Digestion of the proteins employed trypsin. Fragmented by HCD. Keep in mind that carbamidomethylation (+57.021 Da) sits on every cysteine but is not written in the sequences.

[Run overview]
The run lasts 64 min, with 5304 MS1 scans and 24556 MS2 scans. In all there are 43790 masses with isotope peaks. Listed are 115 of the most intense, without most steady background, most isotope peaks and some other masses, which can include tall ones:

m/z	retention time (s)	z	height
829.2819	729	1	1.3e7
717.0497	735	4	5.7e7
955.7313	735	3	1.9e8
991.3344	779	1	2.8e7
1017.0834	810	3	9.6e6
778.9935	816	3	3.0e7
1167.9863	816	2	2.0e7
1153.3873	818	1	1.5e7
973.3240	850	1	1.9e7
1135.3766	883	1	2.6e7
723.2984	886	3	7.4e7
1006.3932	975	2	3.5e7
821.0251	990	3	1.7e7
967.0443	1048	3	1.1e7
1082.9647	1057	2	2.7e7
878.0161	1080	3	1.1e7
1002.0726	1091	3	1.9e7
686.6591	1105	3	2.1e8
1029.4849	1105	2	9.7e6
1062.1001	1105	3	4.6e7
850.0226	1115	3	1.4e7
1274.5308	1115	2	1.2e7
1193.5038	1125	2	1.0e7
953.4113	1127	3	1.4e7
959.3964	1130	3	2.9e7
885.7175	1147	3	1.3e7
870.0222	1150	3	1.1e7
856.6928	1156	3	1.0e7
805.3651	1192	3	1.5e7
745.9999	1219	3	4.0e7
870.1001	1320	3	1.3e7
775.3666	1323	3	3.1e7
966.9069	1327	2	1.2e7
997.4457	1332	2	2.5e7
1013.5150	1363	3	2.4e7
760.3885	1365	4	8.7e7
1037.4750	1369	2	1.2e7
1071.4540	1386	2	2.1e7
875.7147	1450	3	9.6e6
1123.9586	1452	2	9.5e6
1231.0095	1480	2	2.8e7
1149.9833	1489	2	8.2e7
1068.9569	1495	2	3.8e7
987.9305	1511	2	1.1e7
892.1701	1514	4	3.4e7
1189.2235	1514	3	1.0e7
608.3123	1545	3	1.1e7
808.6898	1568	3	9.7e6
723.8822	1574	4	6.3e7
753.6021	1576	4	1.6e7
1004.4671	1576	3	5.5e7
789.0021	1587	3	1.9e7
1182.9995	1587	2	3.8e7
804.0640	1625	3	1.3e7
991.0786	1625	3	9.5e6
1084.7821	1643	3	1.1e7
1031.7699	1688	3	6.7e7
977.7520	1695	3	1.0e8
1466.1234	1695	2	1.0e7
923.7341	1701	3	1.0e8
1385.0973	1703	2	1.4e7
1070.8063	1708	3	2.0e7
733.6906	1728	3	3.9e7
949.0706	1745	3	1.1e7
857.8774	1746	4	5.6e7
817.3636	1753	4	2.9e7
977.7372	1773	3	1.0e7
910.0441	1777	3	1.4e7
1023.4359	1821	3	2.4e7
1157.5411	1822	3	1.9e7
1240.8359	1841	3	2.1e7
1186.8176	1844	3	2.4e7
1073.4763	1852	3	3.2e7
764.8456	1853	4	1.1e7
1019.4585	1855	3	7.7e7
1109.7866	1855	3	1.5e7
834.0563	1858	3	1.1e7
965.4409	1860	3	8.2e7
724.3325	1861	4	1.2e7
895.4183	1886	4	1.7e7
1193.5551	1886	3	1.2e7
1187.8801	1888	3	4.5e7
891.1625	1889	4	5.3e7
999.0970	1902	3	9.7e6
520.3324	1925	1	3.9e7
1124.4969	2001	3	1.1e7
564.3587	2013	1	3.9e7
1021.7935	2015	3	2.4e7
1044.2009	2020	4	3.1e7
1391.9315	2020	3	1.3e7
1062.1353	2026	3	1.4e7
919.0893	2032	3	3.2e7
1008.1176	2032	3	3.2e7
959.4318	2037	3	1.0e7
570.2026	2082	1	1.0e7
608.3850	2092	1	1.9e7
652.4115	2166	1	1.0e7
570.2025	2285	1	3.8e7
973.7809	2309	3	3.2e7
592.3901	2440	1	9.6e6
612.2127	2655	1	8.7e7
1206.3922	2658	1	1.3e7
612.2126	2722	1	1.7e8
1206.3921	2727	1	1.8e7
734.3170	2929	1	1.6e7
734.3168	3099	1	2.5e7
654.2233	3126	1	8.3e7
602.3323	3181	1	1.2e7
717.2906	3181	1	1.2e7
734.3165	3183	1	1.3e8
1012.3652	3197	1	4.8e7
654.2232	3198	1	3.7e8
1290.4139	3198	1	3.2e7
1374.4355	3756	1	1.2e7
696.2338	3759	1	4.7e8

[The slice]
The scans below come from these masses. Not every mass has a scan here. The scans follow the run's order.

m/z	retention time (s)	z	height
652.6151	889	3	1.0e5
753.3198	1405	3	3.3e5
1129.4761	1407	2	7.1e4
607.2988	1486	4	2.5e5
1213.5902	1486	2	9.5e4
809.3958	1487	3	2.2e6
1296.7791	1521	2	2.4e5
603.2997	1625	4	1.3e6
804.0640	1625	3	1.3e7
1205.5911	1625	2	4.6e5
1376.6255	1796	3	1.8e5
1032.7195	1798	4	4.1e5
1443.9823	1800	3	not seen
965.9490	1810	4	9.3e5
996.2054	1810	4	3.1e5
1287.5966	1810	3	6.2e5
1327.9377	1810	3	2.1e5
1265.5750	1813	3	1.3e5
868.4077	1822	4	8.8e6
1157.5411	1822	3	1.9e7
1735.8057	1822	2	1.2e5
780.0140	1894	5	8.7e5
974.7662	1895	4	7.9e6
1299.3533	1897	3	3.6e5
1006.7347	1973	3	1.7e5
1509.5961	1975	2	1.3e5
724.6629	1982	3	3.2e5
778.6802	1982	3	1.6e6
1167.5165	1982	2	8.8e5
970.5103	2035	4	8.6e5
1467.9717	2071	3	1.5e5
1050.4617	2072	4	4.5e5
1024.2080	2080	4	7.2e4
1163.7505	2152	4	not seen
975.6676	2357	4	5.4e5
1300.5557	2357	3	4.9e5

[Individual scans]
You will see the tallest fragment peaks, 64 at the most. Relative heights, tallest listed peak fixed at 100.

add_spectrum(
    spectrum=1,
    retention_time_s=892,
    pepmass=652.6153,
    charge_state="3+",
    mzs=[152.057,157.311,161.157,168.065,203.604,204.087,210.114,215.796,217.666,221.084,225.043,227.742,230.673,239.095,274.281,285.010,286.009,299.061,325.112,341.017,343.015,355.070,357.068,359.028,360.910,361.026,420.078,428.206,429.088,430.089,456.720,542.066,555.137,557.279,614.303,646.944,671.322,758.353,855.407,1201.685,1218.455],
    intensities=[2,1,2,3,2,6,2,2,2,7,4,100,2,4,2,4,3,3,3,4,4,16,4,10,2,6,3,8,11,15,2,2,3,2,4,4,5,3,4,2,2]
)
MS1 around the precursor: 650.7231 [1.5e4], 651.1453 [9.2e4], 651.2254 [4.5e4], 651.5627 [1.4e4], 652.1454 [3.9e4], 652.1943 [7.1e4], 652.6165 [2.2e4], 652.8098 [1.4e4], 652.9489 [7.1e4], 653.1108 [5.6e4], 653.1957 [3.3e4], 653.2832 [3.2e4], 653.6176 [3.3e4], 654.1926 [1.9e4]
Peak identities: 428.206 = y11²⁺, 456.720 = y12²⁺, 557.279 = y7, 614.303 = y8, 646.944 = parent-NH3³⁺, 671.322 = y9, 758.353 = y10, 855.407 = y11
Matches: {"GGGGGGNNGGSGGASGPSGGGGGGGPR": 0.60}

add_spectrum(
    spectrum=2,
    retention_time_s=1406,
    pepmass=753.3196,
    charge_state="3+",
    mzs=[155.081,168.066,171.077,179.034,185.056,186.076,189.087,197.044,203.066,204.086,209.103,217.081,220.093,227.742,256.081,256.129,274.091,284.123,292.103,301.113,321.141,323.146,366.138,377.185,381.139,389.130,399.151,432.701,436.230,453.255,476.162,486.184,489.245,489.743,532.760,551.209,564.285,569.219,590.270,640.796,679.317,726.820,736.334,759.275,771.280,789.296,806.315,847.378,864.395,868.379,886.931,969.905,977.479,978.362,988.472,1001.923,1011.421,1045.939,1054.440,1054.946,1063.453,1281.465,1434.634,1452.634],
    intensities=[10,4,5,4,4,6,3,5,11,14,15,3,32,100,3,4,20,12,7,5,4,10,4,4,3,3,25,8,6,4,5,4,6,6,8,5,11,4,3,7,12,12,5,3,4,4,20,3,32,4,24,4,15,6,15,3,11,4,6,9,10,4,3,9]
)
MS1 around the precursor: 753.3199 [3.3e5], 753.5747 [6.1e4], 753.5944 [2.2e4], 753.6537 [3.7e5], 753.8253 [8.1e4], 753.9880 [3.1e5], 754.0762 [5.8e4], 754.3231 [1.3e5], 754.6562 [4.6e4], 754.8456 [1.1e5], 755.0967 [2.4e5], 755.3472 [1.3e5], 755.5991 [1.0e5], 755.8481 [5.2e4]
Peak identities: 155.081 = internal-PG, 171.077 = internal-ST-H2O, 189.087 = internal-ST, 203.066 = y2-NH3, 209.103 = b2, 217.081 = internal-DT, 220.093 = y2, 284.123 = internal-PGE, 301.113 = internal-QDG, 321.141 = y3, 323.146 = b3, 389.130 = internal-DTGD, 399.151 = internal-DPGE, 432.701 = b8²⁺, 436.230 = b4, 486.184 = internal-PGEDS, 489.245 = b9²⁺, 489.743 = b9²⁺ iso1, 532.760 = b10²⁺, 564.285 = b5, 590.270 = b11²⁺, 640.796 = b12²⁺, 679.317 = b6, 726.820 = b14²⁺, 736.334 = b7, 789.296 = y8-NH3, 806.315 = y8, 864.395 = b8, 868.379 = b17²⁺, 977.479 = b9, 978.362 = y10, 1011.421 = b20-NH3²⁺, 1054.440 = b21-H2O²⁺, 1054.946 = b21-H2O²⁺ iso1, 1063.453 = b21²⁺, 1281.465 = y13, 1434.634 = b14-H2O, 1452.634 = b14
Matches: {"AHNLQDGQISDTGDPGEDSTSN": 0.99}

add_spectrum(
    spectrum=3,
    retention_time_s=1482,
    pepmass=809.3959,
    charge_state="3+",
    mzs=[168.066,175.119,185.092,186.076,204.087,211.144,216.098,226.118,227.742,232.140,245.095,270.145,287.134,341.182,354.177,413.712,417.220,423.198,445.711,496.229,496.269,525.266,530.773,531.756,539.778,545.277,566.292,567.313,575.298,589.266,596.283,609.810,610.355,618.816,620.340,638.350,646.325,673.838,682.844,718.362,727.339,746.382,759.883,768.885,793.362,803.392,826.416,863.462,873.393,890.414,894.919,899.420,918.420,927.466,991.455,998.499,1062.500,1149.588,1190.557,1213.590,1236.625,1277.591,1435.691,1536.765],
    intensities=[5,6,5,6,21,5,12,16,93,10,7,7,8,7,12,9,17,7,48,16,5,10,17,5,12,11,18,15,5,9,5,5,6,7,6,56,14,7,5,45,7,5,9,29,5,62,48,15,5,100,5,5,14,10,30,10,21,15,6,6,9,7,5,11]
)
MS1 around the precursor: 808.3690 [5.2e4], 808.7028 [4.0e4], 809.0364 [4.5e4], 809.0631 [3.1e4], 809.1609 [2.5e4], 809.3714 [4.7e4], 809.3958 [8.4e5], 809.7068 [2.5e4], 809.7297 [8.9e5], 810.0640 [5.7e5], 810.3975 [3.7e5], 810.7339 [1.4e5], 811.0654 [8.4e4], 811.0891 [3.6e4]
Peak identities: 175.119 = y1, 185.092 = internal-PS, 211.144 = b2, 216.098 = internal-QS, 226.118 = internal-PQ, 232.140 = y2, 245.095 = internal-PM(+15.99), 270.145 = internal-PTA, 287.134 = internal-QSA, 341.182 = internal-PTAA, 354.177 = internal-PQQ, 413.712 = y8-CH4SO²⁺, 417.220 = y4, 445.711 = y8²⁺, 525.266 = internal-PSPTAA, 531.756 = y10²⁺, 545.277 = y5, 566.292 = internal-PTAAPQ, 567.313 = b6, 610.355 = a7, 620.340 = b7-H2O, 638.350 = b7, 646.325 = y6, 793.362 = y7, 803.392 = parent-H2O³⁺, 826.416 = y8-CH4SO, 863.462 = b9, 873.393 = y8-NH3, 890.414 = y8, 894.919 = y17²⁺, 927.466 = y9-CH4SO, 991.455 = y9, 998.499 = y10-CH4SO, 1062.500 = y10, 1149.588 = b12, 1190.557 = y11, 1213.590 = parent²⁺, 1236.625 = b13, 1277.591 = y12, 1536.765 = b16
Matches: {"LPSPTAAPQQSASQATPM(+15.99)TQGQGR": 0.98}

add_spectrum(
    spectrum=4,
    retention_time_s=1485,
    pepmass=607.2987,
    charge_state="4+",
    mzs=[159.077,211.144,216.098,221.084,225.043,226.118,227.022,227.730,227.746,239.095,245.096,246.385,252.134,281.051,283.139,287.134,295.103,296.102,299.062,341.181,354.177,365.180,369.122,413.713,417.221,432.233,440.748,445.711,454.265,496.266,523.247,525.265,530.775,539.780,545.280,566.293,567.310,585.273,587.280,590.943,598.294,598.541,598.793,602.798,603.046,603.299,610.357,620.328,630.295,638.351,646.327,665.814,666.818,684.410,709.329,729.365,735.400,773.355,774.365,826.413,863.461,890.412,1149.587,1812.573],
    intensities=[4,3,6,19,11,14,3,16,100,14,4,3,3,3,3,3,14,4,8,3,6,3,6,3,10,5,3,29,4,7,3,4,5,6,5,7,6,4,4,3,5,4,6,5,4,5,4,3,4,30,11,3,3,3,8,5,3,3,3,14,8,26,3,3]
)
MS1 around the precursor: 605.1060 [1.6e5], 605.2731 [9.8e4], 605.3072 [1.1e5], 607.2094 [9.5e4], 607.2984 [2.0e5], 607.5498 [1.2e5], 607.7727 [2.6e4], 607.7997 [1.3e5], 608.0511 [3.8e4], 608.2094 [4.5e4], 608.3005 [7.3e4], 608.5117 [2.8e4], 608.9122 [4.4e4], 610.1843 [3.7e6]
Same neutral mass as scan 3, in a different charge state and at about the same time. Recurring here: scan 3's b7, b9, b12, y4, y5, y6, y8 and y8²⁺.
Peak identities: 211.144 = b2, 287.134 = internal-QSA, 341.181 = internal-PTAA, 354.177 = internal-PQQ, 413.713 = y8-CH4SO²⁺, 417.221 = y4, 445.711 = y8²⁺, 525.265 = internal-PSPTAA, 545.280 = y5, 566.293 = internal-PTAAPQ, 567.310 = b6, 602.798 = parent-H2O⁴⁺, 603.046 = parent-NH3⁴⁺, 603.299 = parent-NH3⁴⁺ iso1, 610.357 = a7, 630.295 = y12-H2O²⁺, 638.351 = b7, 646.327 = y6, 665.814 = y13-H2O²⁺, 709.329 = y14-H2O²⁺, 729.365 = y7-CH4SO, 735.400 = b8, 773.355 = y15-H2O²⁺, 826.413 = y8-CH4SO, 863.461 = b9, 890.412 = y8, 1149.587 = b12
Matches: {"LPSPTAAPQQSASQATPM(+15.99)TQGQGR": 0.90}

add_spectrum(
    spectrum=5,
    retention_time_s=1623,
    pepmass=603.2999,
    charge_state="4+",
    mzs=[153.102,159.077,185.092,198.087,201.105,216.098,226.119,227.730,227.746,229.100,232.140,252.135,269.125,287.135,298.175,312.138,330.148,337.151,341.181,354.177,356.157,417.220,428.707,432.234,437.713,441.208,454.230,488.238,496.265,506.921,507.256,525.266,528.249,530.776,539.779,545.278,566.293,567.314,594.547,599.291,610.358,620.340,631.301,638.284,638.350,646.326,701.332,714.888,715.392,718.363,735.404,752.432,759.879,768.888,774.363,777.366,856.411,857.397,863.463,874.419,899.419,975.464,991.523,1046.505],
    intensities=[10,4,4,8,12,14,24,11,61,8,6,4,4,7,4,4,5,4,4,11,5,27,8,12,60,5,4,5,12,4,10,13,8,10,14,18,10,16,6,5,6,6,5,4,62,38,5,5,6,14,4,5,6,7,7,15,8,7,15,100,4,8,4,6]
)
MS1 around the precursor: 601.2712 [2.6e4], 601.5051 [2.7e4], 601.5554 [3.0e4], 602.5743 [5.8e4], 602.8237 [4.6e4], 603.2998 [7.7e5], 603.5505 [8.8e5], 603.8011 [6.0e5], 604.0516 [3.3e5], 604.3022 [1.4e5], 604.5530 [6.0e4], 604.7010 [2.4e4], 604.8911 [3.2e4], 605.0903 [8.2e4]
Compared with scan 4, the neutral mass is about 16.00 Da lighter. Recurring here: that scan's b6, b7, b8, b9, y4, y5 and y6. Moved by the same mass, divided by the ion's charge: scan 4's y8 to 874.419, y8²⁺ to 437.713.
Peak identities: 159.077 = internal-SA, 185.092 = internal-PS, 198.087 = internal-QS-H2O, 201.105 = internal-PM-CO, 216.098 = internal-QS, 226.119 = internal-PQ, 229.100 = internal-PM, 232.140 = y2, 269.125 = internal-QSA-H2O, 287.135 = internal-QSA, 298.175 = b3, 312.138 = internal-TPM-H2O, 330.148 = internal-TPM, 341.181 = internal-PTAA, 354.177 = internal-PQQ, 417.220 = y4, 428.707 = y8-H2O²⁺, 437.713 = y8²⁺, 441.208 = internal-PQQS, 454.230 = internal-PSPTA, 488.238 = y9²⁺, 525.266 = internal-PSPTAA, 528.249 = y5-NH3, 545.278 = y5, 566.293 = internal-PTAAPQ, 567.314 = b6, 610.358 = a7, 620.340 = b7-H2O, 631.301 = y12²⁺, 638.350 = b7, 646.326 = y6, 701.332 = y14-H2O²⁺, 735.404 = b8, 774.363 = y15²⁺, 777.366 = y7, 856.411 = y8-H2O, 857.397 = y8-NH3, 863.463 = b9, 874.419 = y8, 975.464 = y9, 991.523 = b10, 1046.505 = y10
Matches: {"LPSPTAAPQQSASQATPMTQGQGR": 0.98}

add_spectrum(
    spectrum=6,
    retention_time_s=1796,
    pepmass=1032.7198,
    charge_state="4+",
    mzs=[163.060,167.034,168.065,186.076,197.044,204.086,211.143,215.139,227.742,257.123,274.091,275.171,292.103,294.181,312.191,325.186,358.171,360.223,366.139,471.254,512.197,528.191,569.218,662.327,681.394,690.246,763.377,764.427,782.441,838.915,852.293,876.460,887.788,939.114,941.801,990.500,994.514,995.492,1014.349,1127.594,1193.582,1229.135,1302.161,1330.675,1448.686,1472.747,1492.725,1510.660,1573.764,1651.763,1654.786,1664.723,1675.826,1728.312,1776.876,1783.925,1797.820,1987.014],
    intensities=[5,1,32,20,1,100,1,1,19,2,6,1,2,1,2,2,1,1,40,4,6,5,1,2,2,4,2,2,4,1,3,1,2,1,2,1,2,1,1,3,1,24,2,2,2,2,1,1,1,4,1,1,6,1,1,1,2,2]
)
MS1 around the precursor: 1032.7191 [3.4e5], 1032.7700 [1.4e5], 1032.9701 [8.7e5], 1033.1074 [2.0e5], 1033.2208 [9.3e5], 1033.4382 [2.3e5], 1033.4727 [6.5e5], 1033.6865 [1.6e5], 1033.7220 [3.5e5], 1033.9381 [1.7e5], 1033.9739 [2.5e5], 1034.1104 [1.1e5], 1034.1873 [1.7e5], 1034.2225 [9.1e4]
Peak identities: 168.065 = HexNAc-2H2O oxonium, 186.076 = HexNAc-H2O oxonium, 204.086 = HexNAc oxonium, 211.143 = internal-PL, 215.139 = b2, 257.123 = internal-QQ, 275.171 = y2, 294.181 = internal-PLT-H2O, 312.191 = internal-PLT, 325.186 = b3-H2O, 358.171 = internal-TQQ, 366.139 = HexHexNAc oxonium, 471.254 = b4, 512.197 = HexHexNAcFuc oxonium, 528.191 = Hex2HexNAc oxonium, 662.327 = y5, 681.394 = b6, 763.377 = y6, 764.427 = b7-H2O, 782.441 = b7, 876.460 = y7, 990.500 = y8, 995.492 = Y4³⁺, 1127.594 = Y0²⁺, 1229.135 = Y1²⁺, 1302.161 = Y1+Fuc²⁺, 1330.675 = Y2²⁺, 1472.747 = y13, 1492.725 = Y4²⁺, 1573.764 = Y5²⁺, 1783.925 = y16
Matches: {"ITQQPLTPASQVNLTCQVQK, glycosylated (about 1874 Da of glycan, composition uncertain)": 0.90}

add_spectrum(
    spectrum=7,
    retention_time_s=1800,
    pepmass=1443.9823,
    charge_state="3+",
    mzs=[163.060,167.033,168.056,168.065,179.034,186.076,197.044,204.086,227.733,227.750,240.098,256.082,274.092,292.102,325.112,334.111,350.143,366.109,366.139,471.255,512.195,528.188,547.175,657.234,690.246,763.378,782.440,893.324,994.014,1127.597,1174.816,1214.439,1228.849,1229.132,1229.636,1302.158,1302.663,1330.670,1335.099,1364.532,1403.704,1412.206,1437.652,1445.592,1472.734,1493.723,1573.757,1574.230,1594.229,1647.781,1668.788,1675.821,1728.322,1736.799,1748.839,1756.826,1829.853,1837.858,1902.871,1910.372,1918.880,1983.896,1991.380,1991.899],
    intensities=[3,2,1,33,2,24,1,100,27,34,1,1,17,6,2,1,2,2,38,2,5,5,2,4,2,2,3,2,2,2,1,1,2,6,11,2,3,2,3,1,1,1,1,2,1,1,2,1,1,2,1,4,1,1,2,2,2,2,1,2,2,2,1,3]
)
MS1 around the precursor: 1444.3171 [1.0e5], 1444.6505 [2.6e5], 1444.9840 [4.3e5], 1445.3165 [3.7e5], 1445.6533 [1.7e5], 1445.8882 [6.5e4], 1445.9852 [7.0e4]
Peak identities: none made
Matches: not identified

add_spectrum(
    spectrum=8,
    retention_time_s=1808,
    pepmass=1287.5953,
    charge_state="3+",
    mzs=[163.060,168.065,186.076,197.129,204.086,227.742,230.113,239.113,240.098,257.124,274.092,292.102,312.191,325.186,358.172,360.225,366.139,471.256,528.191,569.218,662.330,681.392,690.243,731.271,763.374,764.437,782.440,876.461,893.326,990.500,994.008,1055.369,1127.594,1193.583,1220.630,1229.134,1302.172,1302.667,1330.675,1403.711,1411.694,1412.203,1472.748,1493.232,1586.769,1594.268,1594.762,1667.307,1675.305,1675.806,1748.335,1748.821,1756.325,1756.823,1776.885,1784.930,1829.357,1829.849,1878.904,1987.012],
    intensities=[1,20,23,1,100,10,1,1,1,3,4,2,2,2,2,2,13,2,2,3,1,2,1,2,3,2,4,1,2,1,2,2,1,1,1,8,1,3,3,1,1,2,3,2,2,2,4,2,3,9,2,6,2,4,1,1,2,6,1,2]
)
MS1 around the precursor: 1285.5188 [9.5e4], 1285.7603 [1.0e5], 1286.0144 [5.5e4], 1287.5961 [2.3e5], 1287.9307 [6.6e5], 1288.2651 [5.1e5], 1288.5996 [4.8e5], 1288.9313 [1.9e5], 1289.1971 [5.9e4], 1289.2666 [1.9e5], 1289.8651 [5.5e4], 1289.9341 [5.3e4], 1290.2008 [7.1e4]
Peak identities: 168.065 = HexNAc-2H2O oxonium, 186.076 = HexNAc-H2O oxonium, 197.129 = b2-H2O, 204.086 = HexNAc oxonium, 230.113 = internal-TQ, 257.124 = internal-QQ, 312.191 = internal-PLT, 325.186 = b3-H2O, 358.172 = internal-TQQ, 366.139 = HexHexNAc oxonium, 471.256 = b4, 528.191 = Hex2HexNAc oxonium, 662.330 = y5, 681.392 = b6, 763.374 = y6, 764.437 = b7-H2O, 782.440 = b7, 876.461 = y7, 990.500 = y8, 1127.594 = Y0²⁺, 1229.134 = Y1²⁺, 1302.172 = Y1+Fuc²⁺, 1302.667 = Y1+Fuc²⁺ iso1, 1330.675 = Y2²⁺, 1403.711 = Y2+Fuc²⁺, 1411.694 = Y3²⁺, 1412.203 = Y3²⁺ iso1, 1472.748 = y13
Matches: {"ITQQPLTPASQVNLTCQVQK carrying about 1607 Da of N-glycan of unsettled composition": 0.90}

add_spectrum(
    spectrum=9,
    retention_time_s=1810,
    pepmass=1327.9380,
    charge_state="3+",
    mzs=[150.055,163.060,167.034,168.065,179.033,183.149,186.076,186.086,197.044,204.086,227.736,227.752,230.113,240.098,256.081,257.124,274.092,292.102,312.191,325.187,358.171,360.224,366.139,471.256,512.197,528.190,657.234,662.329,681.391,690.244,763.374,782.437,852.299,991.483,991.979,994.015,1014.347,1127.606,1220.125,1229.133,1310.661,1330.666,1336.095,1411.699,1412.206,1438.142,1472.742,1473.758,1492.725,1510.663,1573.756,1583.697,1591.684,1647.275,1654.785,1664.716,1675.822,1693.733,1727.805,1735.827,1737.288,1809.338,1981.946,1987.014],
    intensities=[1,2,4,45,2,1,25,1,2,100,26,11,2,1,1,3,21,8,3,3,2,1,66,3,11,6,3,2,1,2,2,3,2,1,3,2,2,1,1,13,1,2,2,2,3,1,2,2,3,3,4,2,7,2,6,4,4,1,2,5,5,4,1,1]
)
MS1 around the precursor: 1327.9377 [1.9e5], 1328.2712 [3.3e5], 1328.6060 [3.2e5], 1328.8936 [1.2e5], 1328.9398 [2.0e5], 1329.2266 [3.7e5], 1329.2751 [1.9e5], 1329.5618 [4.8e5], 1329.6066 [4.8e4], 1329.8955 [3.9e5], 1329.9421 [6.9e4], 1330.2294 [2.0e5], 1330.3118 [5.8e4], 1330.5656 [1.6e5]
Peak identities: 168.065 = HexNAc-2H2O oxonium, 186.076 = HexNAc-H2O oxonium, 204.086 = HexNAc oxonium, 230.113 = internal-TQ, 257.124 = internal-QQ, 312.191 = internal-PLT, 325.187 = b3-H2O, 358.171 = internal-TQQ, 366.139 = HexHexNAc oxonium, 471.256 = b4, 512.197 = HexHexNAcFuc oxonium, 528.190 = Hex2HexNAc oxonium, 662.329 = y5, 681.391 = b6, 763.374 = y6, 782.437 = b7, 1229.133 = Y1²⁺, 1330.666 = Y2²⁺, 1411.699 = Y3²⁺, 1412.206 = Y3²⁺ iso1, 1472.742 = y13, 1473.758 = y13 iso1, 1492.725 = Y4²⁺, 1573.756 = Y5²⁺
Matches: {"ITQQPLTPASQVNLTCQVQK, glycosylated (about 1728 Da of glycan, composition uncertain)": 0.90}

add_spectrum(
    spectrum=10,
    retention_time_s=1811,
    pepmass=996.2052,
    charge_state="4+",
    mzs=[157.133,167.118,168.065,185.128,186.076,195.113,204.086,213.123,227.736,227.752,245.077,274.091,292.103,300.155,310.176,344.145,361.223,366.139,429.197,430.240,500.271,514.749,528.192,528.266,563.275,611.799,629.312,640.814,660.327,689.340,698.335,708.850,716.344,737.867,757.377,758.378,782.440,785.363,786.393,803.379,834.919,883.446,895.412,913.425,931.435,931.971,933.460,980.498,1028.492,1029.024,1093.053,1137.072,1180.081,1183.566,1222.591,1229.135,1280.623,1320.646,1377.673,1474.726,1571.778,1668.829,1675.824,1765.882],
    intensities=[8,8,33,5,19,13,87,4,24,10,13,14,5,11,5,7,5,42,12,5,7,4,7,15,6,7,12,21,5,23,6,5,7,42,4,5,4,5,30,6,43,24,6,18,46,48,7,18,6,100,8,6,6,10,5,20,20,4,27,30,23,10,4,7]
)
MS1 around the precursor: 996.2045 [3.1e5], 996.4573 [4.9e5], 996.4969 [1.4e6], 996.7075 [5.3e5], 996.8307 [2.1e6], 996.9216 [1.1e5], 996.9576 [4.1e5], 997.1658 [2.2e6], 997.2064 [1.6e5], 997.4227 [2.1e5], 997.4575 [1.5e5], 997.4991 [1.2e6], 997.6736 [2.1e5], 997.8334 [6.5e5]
Peak identities: none made
Matches: not identified

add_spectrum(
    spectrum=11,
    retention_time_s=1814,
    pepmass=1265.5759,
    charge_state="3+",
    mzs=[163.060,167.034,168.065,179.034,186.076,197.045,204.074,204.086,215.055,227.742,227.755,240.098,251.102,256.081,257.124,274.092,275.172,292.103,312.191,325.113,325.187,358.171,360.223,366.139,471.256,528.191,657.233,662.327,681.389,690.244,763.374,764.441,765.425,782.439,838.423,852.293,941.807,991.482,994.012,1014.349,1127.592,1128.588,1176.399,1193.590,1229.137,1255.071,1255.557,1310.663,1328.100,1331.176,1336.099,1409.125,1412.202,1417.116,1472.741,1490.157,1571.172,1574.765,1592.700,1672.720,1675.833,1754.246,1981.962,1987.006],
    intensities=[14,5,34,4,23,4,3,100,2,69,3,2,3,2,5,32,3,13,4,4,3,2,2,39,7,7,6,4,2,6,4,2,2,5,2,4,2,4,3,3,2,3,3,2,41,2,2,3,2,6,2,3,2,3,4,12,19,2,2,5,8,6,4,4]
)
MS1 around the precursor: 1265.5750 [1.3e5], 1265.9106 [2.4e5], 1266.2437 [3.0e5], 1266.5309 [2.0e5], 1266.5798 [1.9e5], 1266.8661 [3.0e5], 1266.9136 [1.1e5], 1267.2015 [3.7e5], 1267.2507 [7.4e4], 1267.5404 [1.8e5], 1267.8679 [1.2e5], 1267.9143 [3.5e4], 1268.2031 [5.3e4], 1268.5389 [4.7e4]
Peak identities: 168.065 = HexNAc-2H2O oxonium, 186.076 = HexNAc-H2O oxonium, 204.086 = HexNAc oxonium, 257.124 = internal-QQ, 275.172 = y2, 312.191 = internal-PLT, 325.187 = b3-H2O, 358.171 = internal-TQQ, 366.139 = HexHexNAc oxonium, 471.256 = b4, 528.191 = Hex2HexNAc oxonium, 662.327 = y5, 681.389 = b6, 763.374 = y6, 782.439 = b7, 1127.592 = Y0²⁺, 1229.137 = Y1²⁺, 1472.741 = y13
Matches: {"ITQQPLTPASQVNLTCQVQK carrying about 1541 Da of N-glycan of unsettled composition": 0.90}

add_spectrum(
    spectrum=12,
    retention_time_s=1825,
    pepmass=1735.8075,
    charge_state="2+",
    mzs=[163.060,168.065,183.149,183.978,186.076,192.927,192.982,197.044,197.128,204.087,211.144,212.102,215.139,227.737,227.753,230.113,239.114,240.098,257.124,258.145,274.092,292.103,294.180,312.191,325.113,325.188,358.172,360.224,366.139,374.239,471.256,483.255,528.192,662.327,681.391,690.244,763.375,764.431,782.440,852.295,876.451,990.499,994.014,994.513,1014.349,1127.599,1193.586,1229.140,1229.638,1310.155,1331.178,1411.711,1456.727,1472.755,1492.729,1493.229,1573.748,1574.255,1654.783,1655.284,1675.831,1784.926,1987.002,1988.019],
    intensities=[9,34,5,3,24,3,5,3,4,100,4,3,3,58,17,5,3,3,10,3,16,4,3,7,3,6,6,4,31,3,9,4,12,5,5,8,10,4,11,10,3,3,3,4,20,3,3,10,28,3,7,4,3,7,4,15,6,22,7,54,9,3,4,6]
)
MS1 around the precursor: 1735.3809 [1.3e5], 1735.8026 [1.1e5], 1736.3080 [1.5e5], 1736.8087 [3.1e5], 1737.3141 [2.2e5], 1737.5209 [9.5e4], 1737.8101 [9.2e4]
Peak identities: 168.065 = HexNAc-2H2O oxonium, 183.149 = internal-PL-CO, 186.076 = HexNAc-H2O oxonium, 197.128 = b2-H2O, 204.087 = HexNAc oxonium, 211.144 = internal-PL, 212.102 = internal-TQ-H2O, 215.139 = b2, 230.113 = internal-TQ, 257.124 = internal-QQ, 258.145 = y2-NH3, 294.180 = internal-PLT-H2O, 312.191 = internal-PLT, 325.188 = b3-H2O, 358.172 = internal-TQQ, 366.139 = HexHexNAc oxonium, 374.239 = y3, 471.256 = b4, 483.255 = internal-PASQV, 528.192 = Hex2HexNAc oxonium, 662.327 = y5, 681.391 = b6, 763.375 = y6, 764.431 = b7-H2O, 782.440 = b7, 876.451 = y7, 990.499 = y8, 1127.599 = Y0²⁺, 1229.140 = Y1²⁺, 1229.638 = Y1²⁺ iso1, 1411.711 = Y3²⁺, 1472.755 = y13, 1492.729 = Y4²⁺, 1573.748 = Y5²⁺
Matches: {"ITQQPLTPASQVNLTCQVQK, glycosylated (about 1216 Da of glycan, composition uncertain)": 0.90}

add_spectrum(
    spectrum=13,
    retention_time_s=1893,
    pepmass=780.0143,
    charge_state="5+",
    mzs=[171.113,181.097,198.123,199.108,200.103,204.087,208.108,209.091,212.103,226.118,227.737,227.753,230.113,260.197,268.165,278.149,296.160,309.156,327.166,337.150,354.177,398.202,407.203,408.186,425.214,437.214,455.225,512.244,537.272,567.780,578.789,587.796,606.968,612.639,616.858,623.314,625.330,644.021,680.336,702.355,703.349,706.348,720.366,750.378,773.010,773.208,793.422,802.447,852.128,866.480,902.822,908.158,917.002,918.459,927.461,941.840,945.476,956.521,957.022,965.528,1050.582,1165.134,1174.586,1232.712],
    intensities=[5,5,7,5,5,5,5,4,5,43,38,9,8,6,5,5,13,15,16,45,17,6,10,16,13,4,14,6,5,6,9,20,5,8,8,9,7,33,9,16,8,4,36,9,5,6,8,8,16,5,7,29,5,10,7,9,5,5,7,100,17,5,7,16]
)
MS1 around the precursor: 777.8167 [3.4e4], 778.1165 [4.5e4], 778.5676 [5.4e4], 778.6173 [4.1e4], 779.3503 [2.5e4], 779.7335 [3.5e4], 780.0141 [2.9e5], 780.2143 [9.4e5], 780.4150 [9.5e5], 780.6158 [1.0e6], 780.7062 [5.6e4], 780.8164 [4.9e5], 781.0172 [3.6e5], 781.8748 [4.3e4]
Peak identities: 171.113 = internal-GL, 181.097 = internal-PT-H2O, 198.123 = a2, 199.108 = internal-PT, 200.103 = internal-QA, 208.108 = b2-H2O, 209.091 = b2-NH3, 212.103 = internal-QT-H2O, 226.118 = b2, 230.113 = internal-QT, 260.197 = y2, 268.165 = internal-GLP, 278.149 = internal-PPT-H2O, 296.160 = internal-PPT, 309.156 = internal-TPQ-H2O, 327.166 = internal-TPQ, 337.150 = b3-NH3, 354.177 = b3, 398.202 = internal-QTPA, 407.203 = b4-H2O, 408.186 = b4-NH3, 425.214 = b4, 455.225 = internal-TPQQ, 512.244 = internal-PQTQG, 616.858 = y10²⁺, 623.314 = internal-PQQTPA, 625.330 = internal-PQTQGL, 644.021 = y17³⁺, 702.355 = b7-H2O, 720.366 = b7, 802.447 = y14²⁺, 852.128 = y23³⁺, 866.480 = y15²⁺, 908.158 = y25³⁺, 917.002 = y16²⁺, 927.461 = b9-H2O, 941.840 = y26³⁺, 945.476 = b9, 956.521 = y17-H2O²⁺, 957.022 = y17-NH3²⁺, 965.528 = y17²⁺, 1050.582 = y19²⁺, 1165.134 = y21²⁺, 1174.586 = b11, 1232.712 = y10
Matches: {"QPQAPPTPQQTPAPQTQGLPTQAQATPQHQQQLLLK": 0.90}

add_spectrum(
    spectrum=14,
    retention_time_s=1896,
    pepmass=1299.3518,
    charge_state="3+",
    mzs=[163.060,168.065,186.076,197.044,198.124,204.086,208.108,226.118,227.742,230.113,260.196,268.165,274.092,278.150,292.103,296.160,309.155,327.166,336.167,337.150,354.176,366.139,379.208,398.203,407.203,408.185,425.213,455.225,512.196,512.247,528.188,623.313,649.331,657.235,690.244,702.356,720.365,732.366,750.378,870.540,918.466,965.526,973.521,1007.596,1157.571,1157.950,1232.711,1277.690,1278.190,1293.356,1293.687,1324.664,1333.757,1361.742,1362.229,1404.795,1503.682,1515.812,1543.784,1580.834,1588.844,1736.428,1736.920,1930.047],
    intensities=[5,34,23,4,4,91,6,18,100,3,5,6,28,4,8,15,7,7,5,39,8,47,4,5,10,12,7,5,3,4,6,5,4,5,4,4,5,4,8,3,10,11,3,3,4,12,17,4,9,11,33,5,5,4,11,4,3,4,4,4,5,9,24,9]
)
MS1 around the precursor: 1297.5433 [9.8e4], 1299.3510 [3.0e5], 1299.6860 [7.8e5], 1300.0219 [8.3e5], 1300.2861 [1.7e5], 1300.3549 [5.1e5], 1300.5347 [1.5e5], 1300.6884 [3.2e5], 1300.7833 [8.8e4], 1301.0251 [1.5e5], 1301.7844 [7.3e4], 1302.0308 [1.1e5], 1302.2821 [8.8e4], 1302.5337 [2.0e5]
The same neutral mass as scan 13, at another charge and at about the same time. Recurring here: scan 13's b2, b3, b4, b7, y2, y10 and y17²⁺.
Peak identities: 198.124 = a2, 208.108 = b2-H2O, 226.118 = b2, 260.196 = y2, 268.165 = internal-GLP, 278.150 = internal-PPT-H2O, 296.160 = internal-PPT, 309.155 = internal-TPQ-H2O, 327.166 = internal-TPQ, 336.167 = b3-H2O, 337.150 = b3-NH3, 354.176 = b3, 398.203 = internal-QTPA, 407.203 = b4-H2O, 408.185 = b4-NH3, 425.213 = b4, 455.225 = internal-TPQQ, 512.247 = internal-PQTQG, 623.313 = internal-PQQTPA, 649.331 = internal-PPTPQQ, 702.356 = b7-H2O, 720.365 = b7, 870.540 = y7, 965.526 = y17²⁺, 1007.596 = y8, 1232.711 = y10, 1277.690 = y23²⁺, 1278.190 = y23²⁺ iso1, 1293.356 = parent-H2O³⁺, 1293.687 = parent-H2O³⁺ iso1, 1324.664 = b13-H2O, 1333.757 = y11, 1361.742 = y25²⁺, 1404.795 = y12, 1588.844 = y29²⁺, 1736.428 = y32²⁺, 1736.920 = y32²⁺ iso1, 1930.047 = y17
Matches: {"QPQAPPTPQQTPAPQTQGLPTQAQATPQHQQQLLLK": 0.90}

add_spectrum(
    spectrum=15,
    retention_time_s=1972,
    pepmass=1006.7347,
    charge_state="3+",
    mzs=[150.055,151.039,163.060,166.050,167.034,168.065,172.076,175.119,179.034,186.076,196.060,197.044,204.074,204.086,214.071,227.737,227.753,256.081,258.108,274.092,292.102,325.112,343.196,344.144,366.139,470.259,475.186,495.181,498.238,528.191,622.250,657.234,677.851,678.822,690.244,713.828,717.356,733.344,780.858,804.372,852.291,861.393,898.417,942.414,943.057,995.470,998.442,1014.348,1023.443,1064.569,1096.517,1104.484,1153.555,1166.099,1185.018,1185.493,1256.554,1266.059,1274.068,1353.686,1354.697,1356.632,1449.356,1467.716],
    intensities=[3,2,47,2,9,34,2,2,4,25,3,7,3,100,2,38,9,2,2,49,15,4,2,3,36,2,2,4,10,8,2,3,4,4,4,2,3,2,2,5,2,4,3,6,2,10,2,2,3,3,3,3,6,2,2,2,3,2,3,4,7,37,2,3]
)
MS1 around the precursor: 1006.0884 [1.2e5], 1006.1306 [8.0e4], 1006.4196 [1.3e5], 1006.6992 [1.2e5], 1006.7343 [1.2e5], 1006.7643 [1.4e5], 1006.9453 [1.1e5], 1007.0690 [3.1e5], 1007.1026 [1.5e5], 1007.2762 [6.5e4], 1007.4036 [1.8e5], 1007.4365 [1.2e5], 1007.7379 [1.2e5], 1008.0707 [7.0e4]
Peak identities: 168.065 = HexNAc-2H2O oxonium, 186.076 = HexNAc-H2O oxonium, 204.086 = HexNAc oxonium, 344.144 = b3, 366.139 = HexHexNAc oxonium, 475.186 = b4, 528.191 = Hex2HexNAc oxonium, 622.250 = b5, 678.822 = Y1²⁺, 861.393 = Y3²⁺, 942.414 = Y4²⁺, 1023.443 = Y5²⁺, 1153.555 = Y0, 1356.632 = Y1
Matches: {"DLDMFINASK carrying about 1865 Da of N-glycan of unsettled composition": 0.90}

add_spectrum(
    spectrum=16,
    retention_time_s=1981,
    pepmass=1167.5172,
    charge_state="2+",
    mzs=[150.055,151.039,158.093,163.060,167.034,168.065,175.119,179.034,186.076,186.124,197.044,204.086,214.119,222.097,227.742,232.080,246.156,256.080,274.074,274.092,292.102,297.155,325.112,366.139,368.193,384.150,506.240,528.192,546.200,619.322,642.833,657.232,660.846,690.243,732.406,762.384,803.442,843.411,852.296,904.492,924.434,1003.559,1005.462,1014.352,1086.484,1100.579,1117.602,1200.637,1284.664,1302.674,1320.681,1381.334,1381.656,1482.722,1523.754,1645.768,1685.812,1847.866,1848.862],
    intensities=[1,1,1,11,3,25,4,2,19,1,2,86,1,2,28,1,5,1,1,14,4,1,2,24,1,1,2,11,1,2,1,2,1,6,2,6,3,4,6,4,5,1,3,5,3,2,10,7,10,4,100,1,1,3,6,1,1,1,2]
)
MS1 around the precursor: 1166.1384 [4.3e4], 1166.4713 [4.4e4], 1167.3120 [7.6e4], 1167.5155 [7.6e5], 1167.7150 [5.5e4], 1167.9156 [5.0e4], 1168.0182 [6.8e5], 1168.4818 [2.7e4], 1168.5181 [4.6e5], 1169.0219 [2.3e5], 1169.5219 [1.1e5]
Peak identities: 158.093 = y1-NH3, 168.065 = HexNAc-2H2O oxonium, 175.119 = y1, 186.076 = HexNAc-H2O oxonium, 186.124 = a2, 204.086 = HexNAc oxonium, 214.119 = b2, 246.156 = y2, 297.155 = b3-H2O, 366.139 = HexHexNAc oxonium, 368.193 = b4-H2O, 506.240 = y4, 528.192 = Hex2HexNAc oxonium, 619.322 = y5, 660.846 = Y1²⁺, 732.406 = y6, 762.384 = Y2²⁺, 803.442 = y7, 843.411 = Y3²⁺, 904.492 = y8, 924.434 = Y4²⁺, 1003.559 = y9, 1005.462 = Y5²⁺, 1117.602 = Y0, 1320.681 = Y1, 1523.754 = Y2, 1685.812 = Y3, 1847.866 = Y4, 1848.862 = Y4 iso1
Matches: {"NVTALLMEAR, glycosylated (about 1216 Da of glycan, composition uncertain)": 0.90}

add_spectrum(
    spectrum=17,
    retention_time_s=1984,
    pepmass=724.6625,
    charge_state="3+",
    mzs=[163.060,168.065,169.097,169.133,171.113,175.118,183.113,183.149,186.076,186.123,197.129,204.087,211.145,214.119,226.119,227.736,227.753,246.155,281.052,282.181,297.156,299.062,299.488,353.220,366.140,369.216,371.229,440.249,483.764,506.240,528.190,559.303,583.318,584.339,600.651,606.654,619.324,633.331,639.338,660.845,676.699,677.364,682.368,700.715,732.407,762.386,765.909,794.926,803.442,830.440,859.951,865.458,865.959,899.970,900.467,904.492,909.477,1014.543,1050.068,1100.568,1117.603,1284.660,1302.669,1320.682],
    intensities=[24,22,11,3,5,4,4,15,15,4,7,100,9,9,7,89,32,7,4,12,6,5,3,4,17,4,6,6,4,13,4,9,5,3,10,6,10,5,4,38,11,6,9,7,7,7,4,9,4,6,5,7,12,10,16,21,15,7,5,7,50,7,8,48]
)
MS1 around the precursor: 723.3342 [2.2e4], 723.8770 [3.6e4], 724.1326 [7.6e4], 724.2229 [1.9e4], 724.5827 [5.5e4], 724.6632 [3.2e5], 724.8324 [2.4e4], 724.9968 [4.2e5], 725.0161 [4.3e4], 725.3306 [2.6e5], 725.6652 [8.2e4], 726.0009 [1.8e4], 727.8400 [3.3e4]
Peak identities: 168.065 = HexNAc-2H2O oxonium, 175.118 = y1, 186.076 = HexNAc-H2O oxonium, 186.123 = a2, 204.087 = HexNAc oxonium, 214.119 = b2, 246.155 = y2, 297.156 = b3-H2O, 366.140 = HexHexNAc oxonium, 506.240 = y4, 528.190 = Hex2HexNAc oxonium, 559.303 = Y0²⁺, 619.324 = y5, 660.845 = Y1²⁺, 732.407 = y6, 762.386 = Y2²⁺, 803.442 = y7, 904.492 = y8, 1117.603 = Y0, 1320.682 = Y1
Matches: {"N(+1054.37)VTALLMEAR": 0.90}

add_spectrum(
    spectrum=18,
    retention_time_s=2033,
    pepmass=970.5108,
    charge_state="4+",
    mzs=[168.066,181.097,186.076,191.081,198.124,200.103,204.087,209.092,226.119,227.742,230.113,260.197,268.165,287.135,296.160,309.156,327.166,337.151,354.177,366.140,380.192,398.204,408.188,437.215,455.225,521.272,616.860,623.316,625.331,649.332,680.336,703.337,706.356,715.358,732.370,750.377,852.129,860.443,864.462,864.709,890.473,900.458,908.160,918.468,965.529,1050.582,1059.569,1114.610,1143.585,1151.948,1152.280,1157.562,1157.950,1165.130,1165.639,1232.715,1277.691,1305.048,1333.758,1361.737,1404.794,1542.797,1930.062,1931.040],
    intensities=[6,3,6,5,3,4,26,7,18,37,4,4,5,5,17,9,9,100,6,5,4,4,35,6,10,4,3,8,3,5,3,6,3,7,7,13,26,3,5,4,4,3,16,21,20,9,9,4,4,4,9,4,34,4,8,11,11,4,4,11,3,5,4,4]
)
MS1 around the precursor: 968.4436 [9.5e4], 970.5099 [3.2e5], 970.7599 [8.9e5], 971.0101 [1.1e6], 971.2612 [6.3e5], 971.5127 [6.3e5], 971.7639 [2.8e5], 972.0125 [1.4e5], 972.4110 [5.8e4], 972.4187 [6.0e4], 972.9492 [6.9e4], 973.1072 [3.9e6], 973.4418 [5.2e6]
Against scan 14, this peptide measures about 17.02 Da lighter. Recurring here: scan 14's y2, y10, y11, y12, y17, y17²⁺, y23²⁺ and y25²⁺. Moved by the same mass: that scan's b2 to 209.092, b3 to 337.151, b4 to 408.188, b7 to 703.337.
Peak identities: 181.097 = a2, 191.081 = b2-H2O, 198.124 = internal-PQ-CO, 200.103 = internal-QA, 209.092 = b2, 226.119 = internal-PQ, 230.113 = internal-QT, 260.197 = y2, 268.165 = internal-GLP, 287.135 = internal-TQG, 296.160 = internal-PPT, 309.156 = a3, 327.166 = internal-TPQ, 337.151 = b3, 354.177 = internal-PQQ, 380.192 = a4, 398.204 = internal-QTPA, 408.188 = b4, 455.225 = internal-TPQQ, 521.272 = internal-PPTPQ, 616.860 = y10²⁺, 623.316 = internal-PQQTPA, 625.331 = internal-PQTQGL, 649.332 = internal-PPTPQQ, 703.337 = b7, 852.129 = y23³⁺, 908.160 = y25³⁺, 965.529 = y17²⁺, 1050.582 = y19²⁺, 1059.569 = y29³⁺, 1114.610 = y20²⁺, 1157.562 = b11, 1157.950 = y32³⁺, 1165.130 = y21²⁺, 1165.639 = y21²⁺ iso1, 1232.715 = y10, 1277.691 = y23²⁺, 1333.758 = y11, 1361.737 = y25²⁺, 1404.794 = y12, 1930.062 = y17
Matches: {"(-17.03)-QPQAPPTPQQTPAPQTQGLPTQAQATPQHQQQLLLK": 0.90}

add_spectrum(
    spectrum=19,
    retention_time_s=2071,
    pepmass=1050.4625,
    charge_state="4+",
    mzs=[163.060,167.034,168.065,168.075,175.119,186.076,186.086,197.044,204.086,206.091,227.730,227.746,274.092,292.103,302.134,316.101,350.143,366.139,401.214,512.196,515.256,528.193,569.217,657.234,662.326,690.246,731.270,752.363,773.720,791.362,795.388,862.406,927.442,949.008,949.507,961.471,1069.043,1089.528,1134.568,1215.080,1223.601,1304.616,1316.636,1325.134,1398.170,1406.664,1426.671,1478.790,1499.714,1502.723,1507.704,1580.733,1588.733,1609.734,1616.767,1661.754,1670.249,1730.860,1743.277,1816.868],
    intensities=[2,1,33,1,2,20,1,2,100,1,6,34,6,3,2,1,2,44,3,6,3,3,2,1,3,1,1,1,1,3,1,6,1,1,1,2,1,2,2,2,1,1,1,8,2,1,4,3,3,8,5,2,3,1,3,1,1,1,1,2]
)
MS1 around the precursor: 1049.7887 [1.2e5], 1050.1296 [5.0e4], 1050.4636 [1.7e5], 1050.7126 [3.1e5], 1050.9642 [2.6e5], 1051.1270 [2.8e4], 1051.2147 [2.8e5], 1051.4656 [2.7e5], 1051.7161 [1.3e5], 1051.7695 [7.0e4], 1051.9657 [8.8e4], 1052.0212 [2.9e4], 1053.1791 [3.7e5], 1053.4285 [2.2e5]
Peak identities: 168.065 = HexNAc-2H2O oxonium, 175.119 = y1, 186.076 = HexNAc-H2O oxonium, 204.086 = HexNAc oxonium, 302.134 = b3, 366.139 = HexHexNAc oxonium, 401.214 = y3, 512.196 = HexHexNAcFuc oxonium, 515.256 = y4, 528.193 = Hex2HexNAc oxonium, 662.326 = y5, 791.362 = y6, 862.406 = y7, 927.442 = b9-NH3, 961.471 = y8, 1089.528 = y9, 1223.601 = Y0²⁺, 1304.616 = y11, 1325.134 = Y1²⁺, 1398.170 = Y1+Fuc²⁺, 1426.671 = Y2²⁺, 1499.714 = Y2+Fuc²⁺, 1502.723 = y13, 1507.704 = Y3²⁺, 1588.733 = Y4²⁺, 1616.767 = y14, 1816.868 = y16
Matches: {"SDVLNTSLNPTSQQVAEFNPER carrying about 1753 Da of N-glycan of unsettled composition": 0.90}

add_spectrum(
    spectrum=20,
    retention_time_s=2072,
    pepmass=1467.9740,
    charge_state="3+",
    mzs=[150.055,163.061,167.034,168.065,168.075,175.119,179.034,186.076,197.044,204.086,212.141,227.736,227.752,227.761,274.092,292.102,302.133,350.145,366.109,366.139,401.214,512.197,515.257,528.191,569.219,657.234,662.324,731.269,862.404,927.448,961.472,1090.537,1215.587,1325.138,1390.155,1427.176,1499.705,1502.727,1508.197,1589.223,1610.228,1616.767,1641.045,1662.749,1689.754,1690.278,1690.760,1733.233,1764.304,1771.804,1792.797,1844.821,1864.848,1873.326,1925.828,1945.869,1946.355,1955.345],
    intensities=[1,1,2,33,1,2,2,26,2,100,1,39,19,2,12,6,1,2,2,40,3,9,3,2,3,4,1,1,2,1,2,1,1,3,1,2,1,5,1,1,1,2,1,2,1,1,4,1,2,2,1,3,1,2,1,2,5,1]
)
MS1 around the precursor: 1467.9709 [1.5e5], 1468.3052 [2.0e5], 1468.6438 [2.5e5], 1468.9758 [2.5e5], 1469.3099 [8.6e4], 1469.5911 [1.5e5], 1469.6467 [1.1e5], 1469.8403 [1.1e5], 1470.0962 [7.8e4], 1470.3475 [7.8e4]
Peak identities: 168.065 = HexNAc-2H2O oxonium, 175.119 = y1, 186.076 = HexNAc-H2O oxonium, 204.086 = HexNAc oxonium, 302.133 = b3, 366.139 = HexHexNAc oxonium, 401.214 = y3, 512.197 = HexHexNAcFuc oxonium, 515.257 = y4, 528.191 = Hex2HexNAc oxonium, 662.324 = y5, 862.404 = y7, 927.448 = b9-NH3, 961.472 = y8, 1325.138 = Y1²⁺, 1499.705 = Y2+Fuc²⁺, 1502.727 = y13, 1616.767 = y14
Matches: {"SDVLNTSLNPTSQQVAEFNPER carrying about 1956 Da of N-glycan of unsettled composition": 0.90}

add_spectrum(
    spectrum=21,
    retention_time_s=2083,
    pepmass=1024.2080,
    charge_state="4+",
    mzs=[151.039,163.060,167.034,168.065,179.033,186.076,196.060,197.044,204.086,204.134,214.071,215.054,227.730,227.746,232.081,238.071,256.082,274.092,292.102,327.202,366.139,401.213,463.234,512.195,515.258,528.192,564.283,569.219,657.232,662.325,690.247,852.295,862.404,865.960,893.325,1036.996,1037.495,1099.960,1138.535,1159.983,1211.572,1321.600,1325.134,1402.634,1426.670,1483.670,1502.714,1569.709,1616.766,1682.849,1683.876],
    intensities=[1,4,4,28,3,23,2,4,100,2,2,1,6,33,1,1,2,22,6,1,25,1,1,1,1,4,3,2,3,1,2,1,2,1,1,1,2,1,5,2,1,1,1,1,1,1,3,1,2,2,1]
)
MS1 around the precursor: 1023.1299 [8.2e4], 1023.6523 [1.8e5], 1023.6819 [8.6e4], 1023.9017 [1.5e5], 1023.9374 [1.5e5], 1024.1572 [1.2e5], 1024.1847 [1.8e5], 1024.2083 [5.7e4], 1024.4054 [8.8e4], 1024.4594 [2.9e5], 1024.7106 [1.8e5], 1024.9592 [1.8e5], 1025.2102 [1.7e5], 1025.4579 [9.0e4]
Peak identities: 168.065 = HexNAc-2H2O oxonium, 186.076 = HexNAc-H2O oxonium, 204.086 = HexNAc oxonium, 327.202 = internal-VLN, 366.139 = HexHexNAc oxonium, 401.213 = y3, 512.195 = HexHexNAcFuc oxonium, 515.258 = y4, 528.192 = Hex2HexNAc oxonium, 662.325 = y5, 862.404 = y7, 1325.134 = Y1²⁺, 1426.670 = Y2²⁺, 1502.714 = y13, 1616.766 = y14
Matches: {"SDVLNTSLNPTSQQVAEFNPER plus an N-glycan near 1648 Da; its composition is open": 0.90}

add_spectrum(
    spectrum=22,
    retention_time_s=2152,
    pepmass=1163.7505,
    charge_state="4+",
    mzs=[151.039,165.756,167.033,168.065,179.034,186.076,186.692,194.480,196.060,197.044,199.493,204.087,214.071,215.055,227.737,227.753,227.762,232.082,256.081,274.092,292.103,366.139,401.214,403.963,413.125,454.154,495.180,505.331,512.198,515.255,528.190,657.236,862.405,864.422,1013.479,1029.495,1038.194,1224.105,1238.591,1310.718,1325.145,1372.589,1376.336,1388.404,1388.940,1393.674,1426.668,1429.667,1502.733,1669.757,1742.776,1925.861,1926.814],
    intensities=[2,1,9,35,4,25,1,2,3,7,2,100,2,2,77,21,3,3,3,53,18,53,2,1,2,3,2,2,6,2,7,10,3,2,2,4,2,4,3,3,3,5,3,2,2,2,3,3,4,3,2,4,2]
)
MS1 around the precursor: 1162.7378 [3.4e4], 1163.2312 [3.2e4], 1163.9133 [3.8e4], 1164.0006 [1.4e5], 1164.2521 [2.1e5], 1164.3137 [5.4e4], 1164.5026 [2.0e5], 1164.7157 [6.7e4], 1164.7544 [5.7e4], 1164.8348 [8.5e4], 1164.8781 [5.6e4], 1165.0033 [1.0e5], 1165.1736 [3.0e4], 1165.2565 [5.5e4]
Peak identities: none made
Matches: unassigned

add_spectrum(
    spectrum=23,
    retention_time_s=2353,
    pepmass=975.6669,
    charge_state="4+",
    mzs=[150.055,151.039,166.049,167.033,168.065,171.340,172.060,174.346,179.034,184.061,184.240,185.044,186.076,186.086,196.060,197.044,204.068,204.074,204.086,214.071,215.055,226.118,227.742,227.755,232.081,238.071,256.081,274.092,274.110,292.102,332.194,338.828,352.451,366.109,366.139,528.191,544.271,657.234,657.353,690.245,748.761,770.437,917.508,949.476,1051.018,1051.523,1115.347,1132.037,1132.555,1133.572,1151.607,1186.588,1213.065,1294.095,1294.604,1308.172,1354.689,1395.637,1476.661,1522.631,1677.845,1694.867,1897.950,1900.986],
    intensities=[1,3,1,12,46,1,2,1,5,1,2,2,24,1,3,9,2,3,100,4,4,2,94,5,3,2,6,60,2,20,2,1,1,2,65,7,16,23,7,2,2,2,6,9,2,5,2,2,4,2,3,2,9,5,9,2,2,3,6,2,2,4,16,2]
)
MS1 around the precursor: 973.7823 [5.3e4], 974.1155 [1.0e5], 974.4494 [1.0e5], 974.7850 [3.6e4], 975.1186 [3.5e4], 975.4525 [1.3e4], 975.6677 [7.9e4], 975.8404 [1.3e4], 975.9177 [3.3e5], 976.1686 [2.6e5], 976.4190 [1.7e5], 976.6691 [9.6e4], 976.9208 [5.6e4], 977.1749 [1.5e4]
Peak identities: 168.065 = HexNAc-2H2O oxonium, 186.076 = HexNAc-H2O oxonium, 186.086 = internal-NA, 204.086 = HexNAc oxonium, 274.092 = NeuAc-H2O oxonium, 292.102 = NeuAc oxonium, 332.194 = y3, 366.139 = HexHexNAc oxonium, 528.191 = Hex2HexNAc oxonium, 544.271 = y5, 657.234 = HexHexNAcNeuAc oxonium, 657.353 = y6, 770.437 = y7, 917.508 = y8, 949.476 = Y1²⁺, 1051.018 = Y2²⁺, 1051.523 = Y2²⁺ iso1, 1132.037 = Y3²⁺, 1151.607 = b11, 1213.065 = Y4²⁺, 1294.095 = Y5²⁺, 1294.604 = Y5²⁺ iso1, 1694.867 = Y0, 1897.950 = Y1
Matches: {"YTGN(+2204.77)ASALFILPDQGK": 0.90}

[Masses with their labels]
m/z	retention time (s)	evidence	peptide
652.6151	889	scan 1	GGGGGGNNGGSGGASGPSGGGGGGGPR (uncertain)
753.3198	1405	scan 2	AHNLQDGQISDTGDPGEDSTSN
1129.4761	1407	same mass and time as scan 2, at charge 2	AHNLQDGQISDTGDPGEDSTSN
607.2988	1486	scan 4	LPSPTAAPQQSASQATPM(+15.99)TQGQGR
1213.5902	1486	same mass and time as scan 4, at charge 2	LPSPTAAPQQSASQATPM(+15.99)TQGQGR
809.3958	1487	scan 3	LPSPTAAPQQSASQATPM(+15.99)TQGQGR
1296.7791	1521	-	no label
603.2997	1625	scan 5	LPSPTAAPQQSASQATPMTQGQGR
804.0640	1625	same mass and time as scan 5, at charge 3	LPSPTAAPQQSASQATPMTQGQGR
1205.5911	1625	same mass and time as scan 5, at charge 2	LPSPTAAPQQSASQATPMTQGQGR
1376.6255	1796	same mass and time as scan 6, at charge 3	ITQQPLTPASQVNLTCQVQK, glycosylated (about 1874 Da of glycan, composition uncertain)
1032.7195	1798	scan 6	ITQQPLTPASQVNLTCQVQK carrying about 1874 Da of N-glycan of unsettled composition
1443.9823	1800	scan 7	no label
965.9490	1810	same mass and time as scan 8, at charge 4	ITQQPLTPASQVNLTCQVQK with an N-glycan of about 1607 Da, composition not settled
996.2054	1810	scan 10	no label
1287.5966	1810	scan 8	ITQQPLTPASQVNLTCQVQK, glycosylated (about 1607 Da of glycan, composition uncertain)
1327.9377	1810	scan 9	ITQQPLTPASQVNLTCQVQK carrying about 1728 Da of N-glycan of unsettled composition
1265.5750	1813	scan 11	ITQQPLTPASQVNLTCQVQK carrying about 1541 Da of N-glycan of unsettled composition
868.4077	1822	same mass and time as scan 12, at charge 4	ITQQPLTPASQVNLTCQVQK plus an N-glycan near 1216 Da; its composition is open
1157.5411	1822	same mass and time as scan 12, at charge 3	ITQQPLTPASQVNLTCQVQK plus an N-glycan near 1216 Da; its composition is open
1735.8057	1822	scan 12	ITQQPLTPASQVNLTCQVQK, glycosylated (about 1216 Da of glycan, composition uncertain)
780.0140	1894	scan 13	QPQAPPTPQQTPAPQTQGLPTQAQATPQHQQQLLLK
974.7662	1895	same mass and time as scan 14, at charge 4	QPQAPPTPQQTPAPQTQGLPTQAQATPQHQQQLLLK
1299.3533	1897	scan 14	QPQAPPTPQQTPAPQTQGLPTQAQATPQHQQQLLLK
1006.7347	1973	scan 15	DLDMFINASK carrying about 1865 Da of N-glycan of unsettled composition
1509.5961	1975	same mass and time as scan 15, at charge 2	DLDMFINASK with an N-glycan of about 1865 Da, composition not settled
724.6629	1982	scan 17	N(+1054.37)VTALLMEAR
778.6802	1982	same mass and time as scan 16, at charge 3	NVTALLMEAR, glycosylated (about 1216 Da of glycan, composition uncertain)
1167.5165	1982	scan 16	NVTALLMEAR plus an N-glycan near 1216 Da; its composition is open
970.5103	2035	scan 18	(-17.03)-QPQAPPTPQQTPAPQTQGLPTQAQATPQHQQQLLLK
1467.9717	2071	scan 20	SDVLNTSLNPTSQQVAEFNPER carrying about 1956 Da of N-glycan of unsettled composition
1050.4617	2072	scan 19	SDVLNTSLNPTSQQVAEFNPER carrying about 1753 Da of N-glycan of unsettled composition
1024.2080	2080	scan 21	SDVLNTSLNPTSQQVAEFNPER with an N-glycan of about 1648 Da, composition not settled
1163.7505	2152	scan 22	no label
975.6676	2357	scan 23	YTGN(+2204.77)ASALFILPDQGK
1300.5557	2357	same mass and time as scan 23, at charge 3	YTGN(+2204.77)ASALFILPDQGK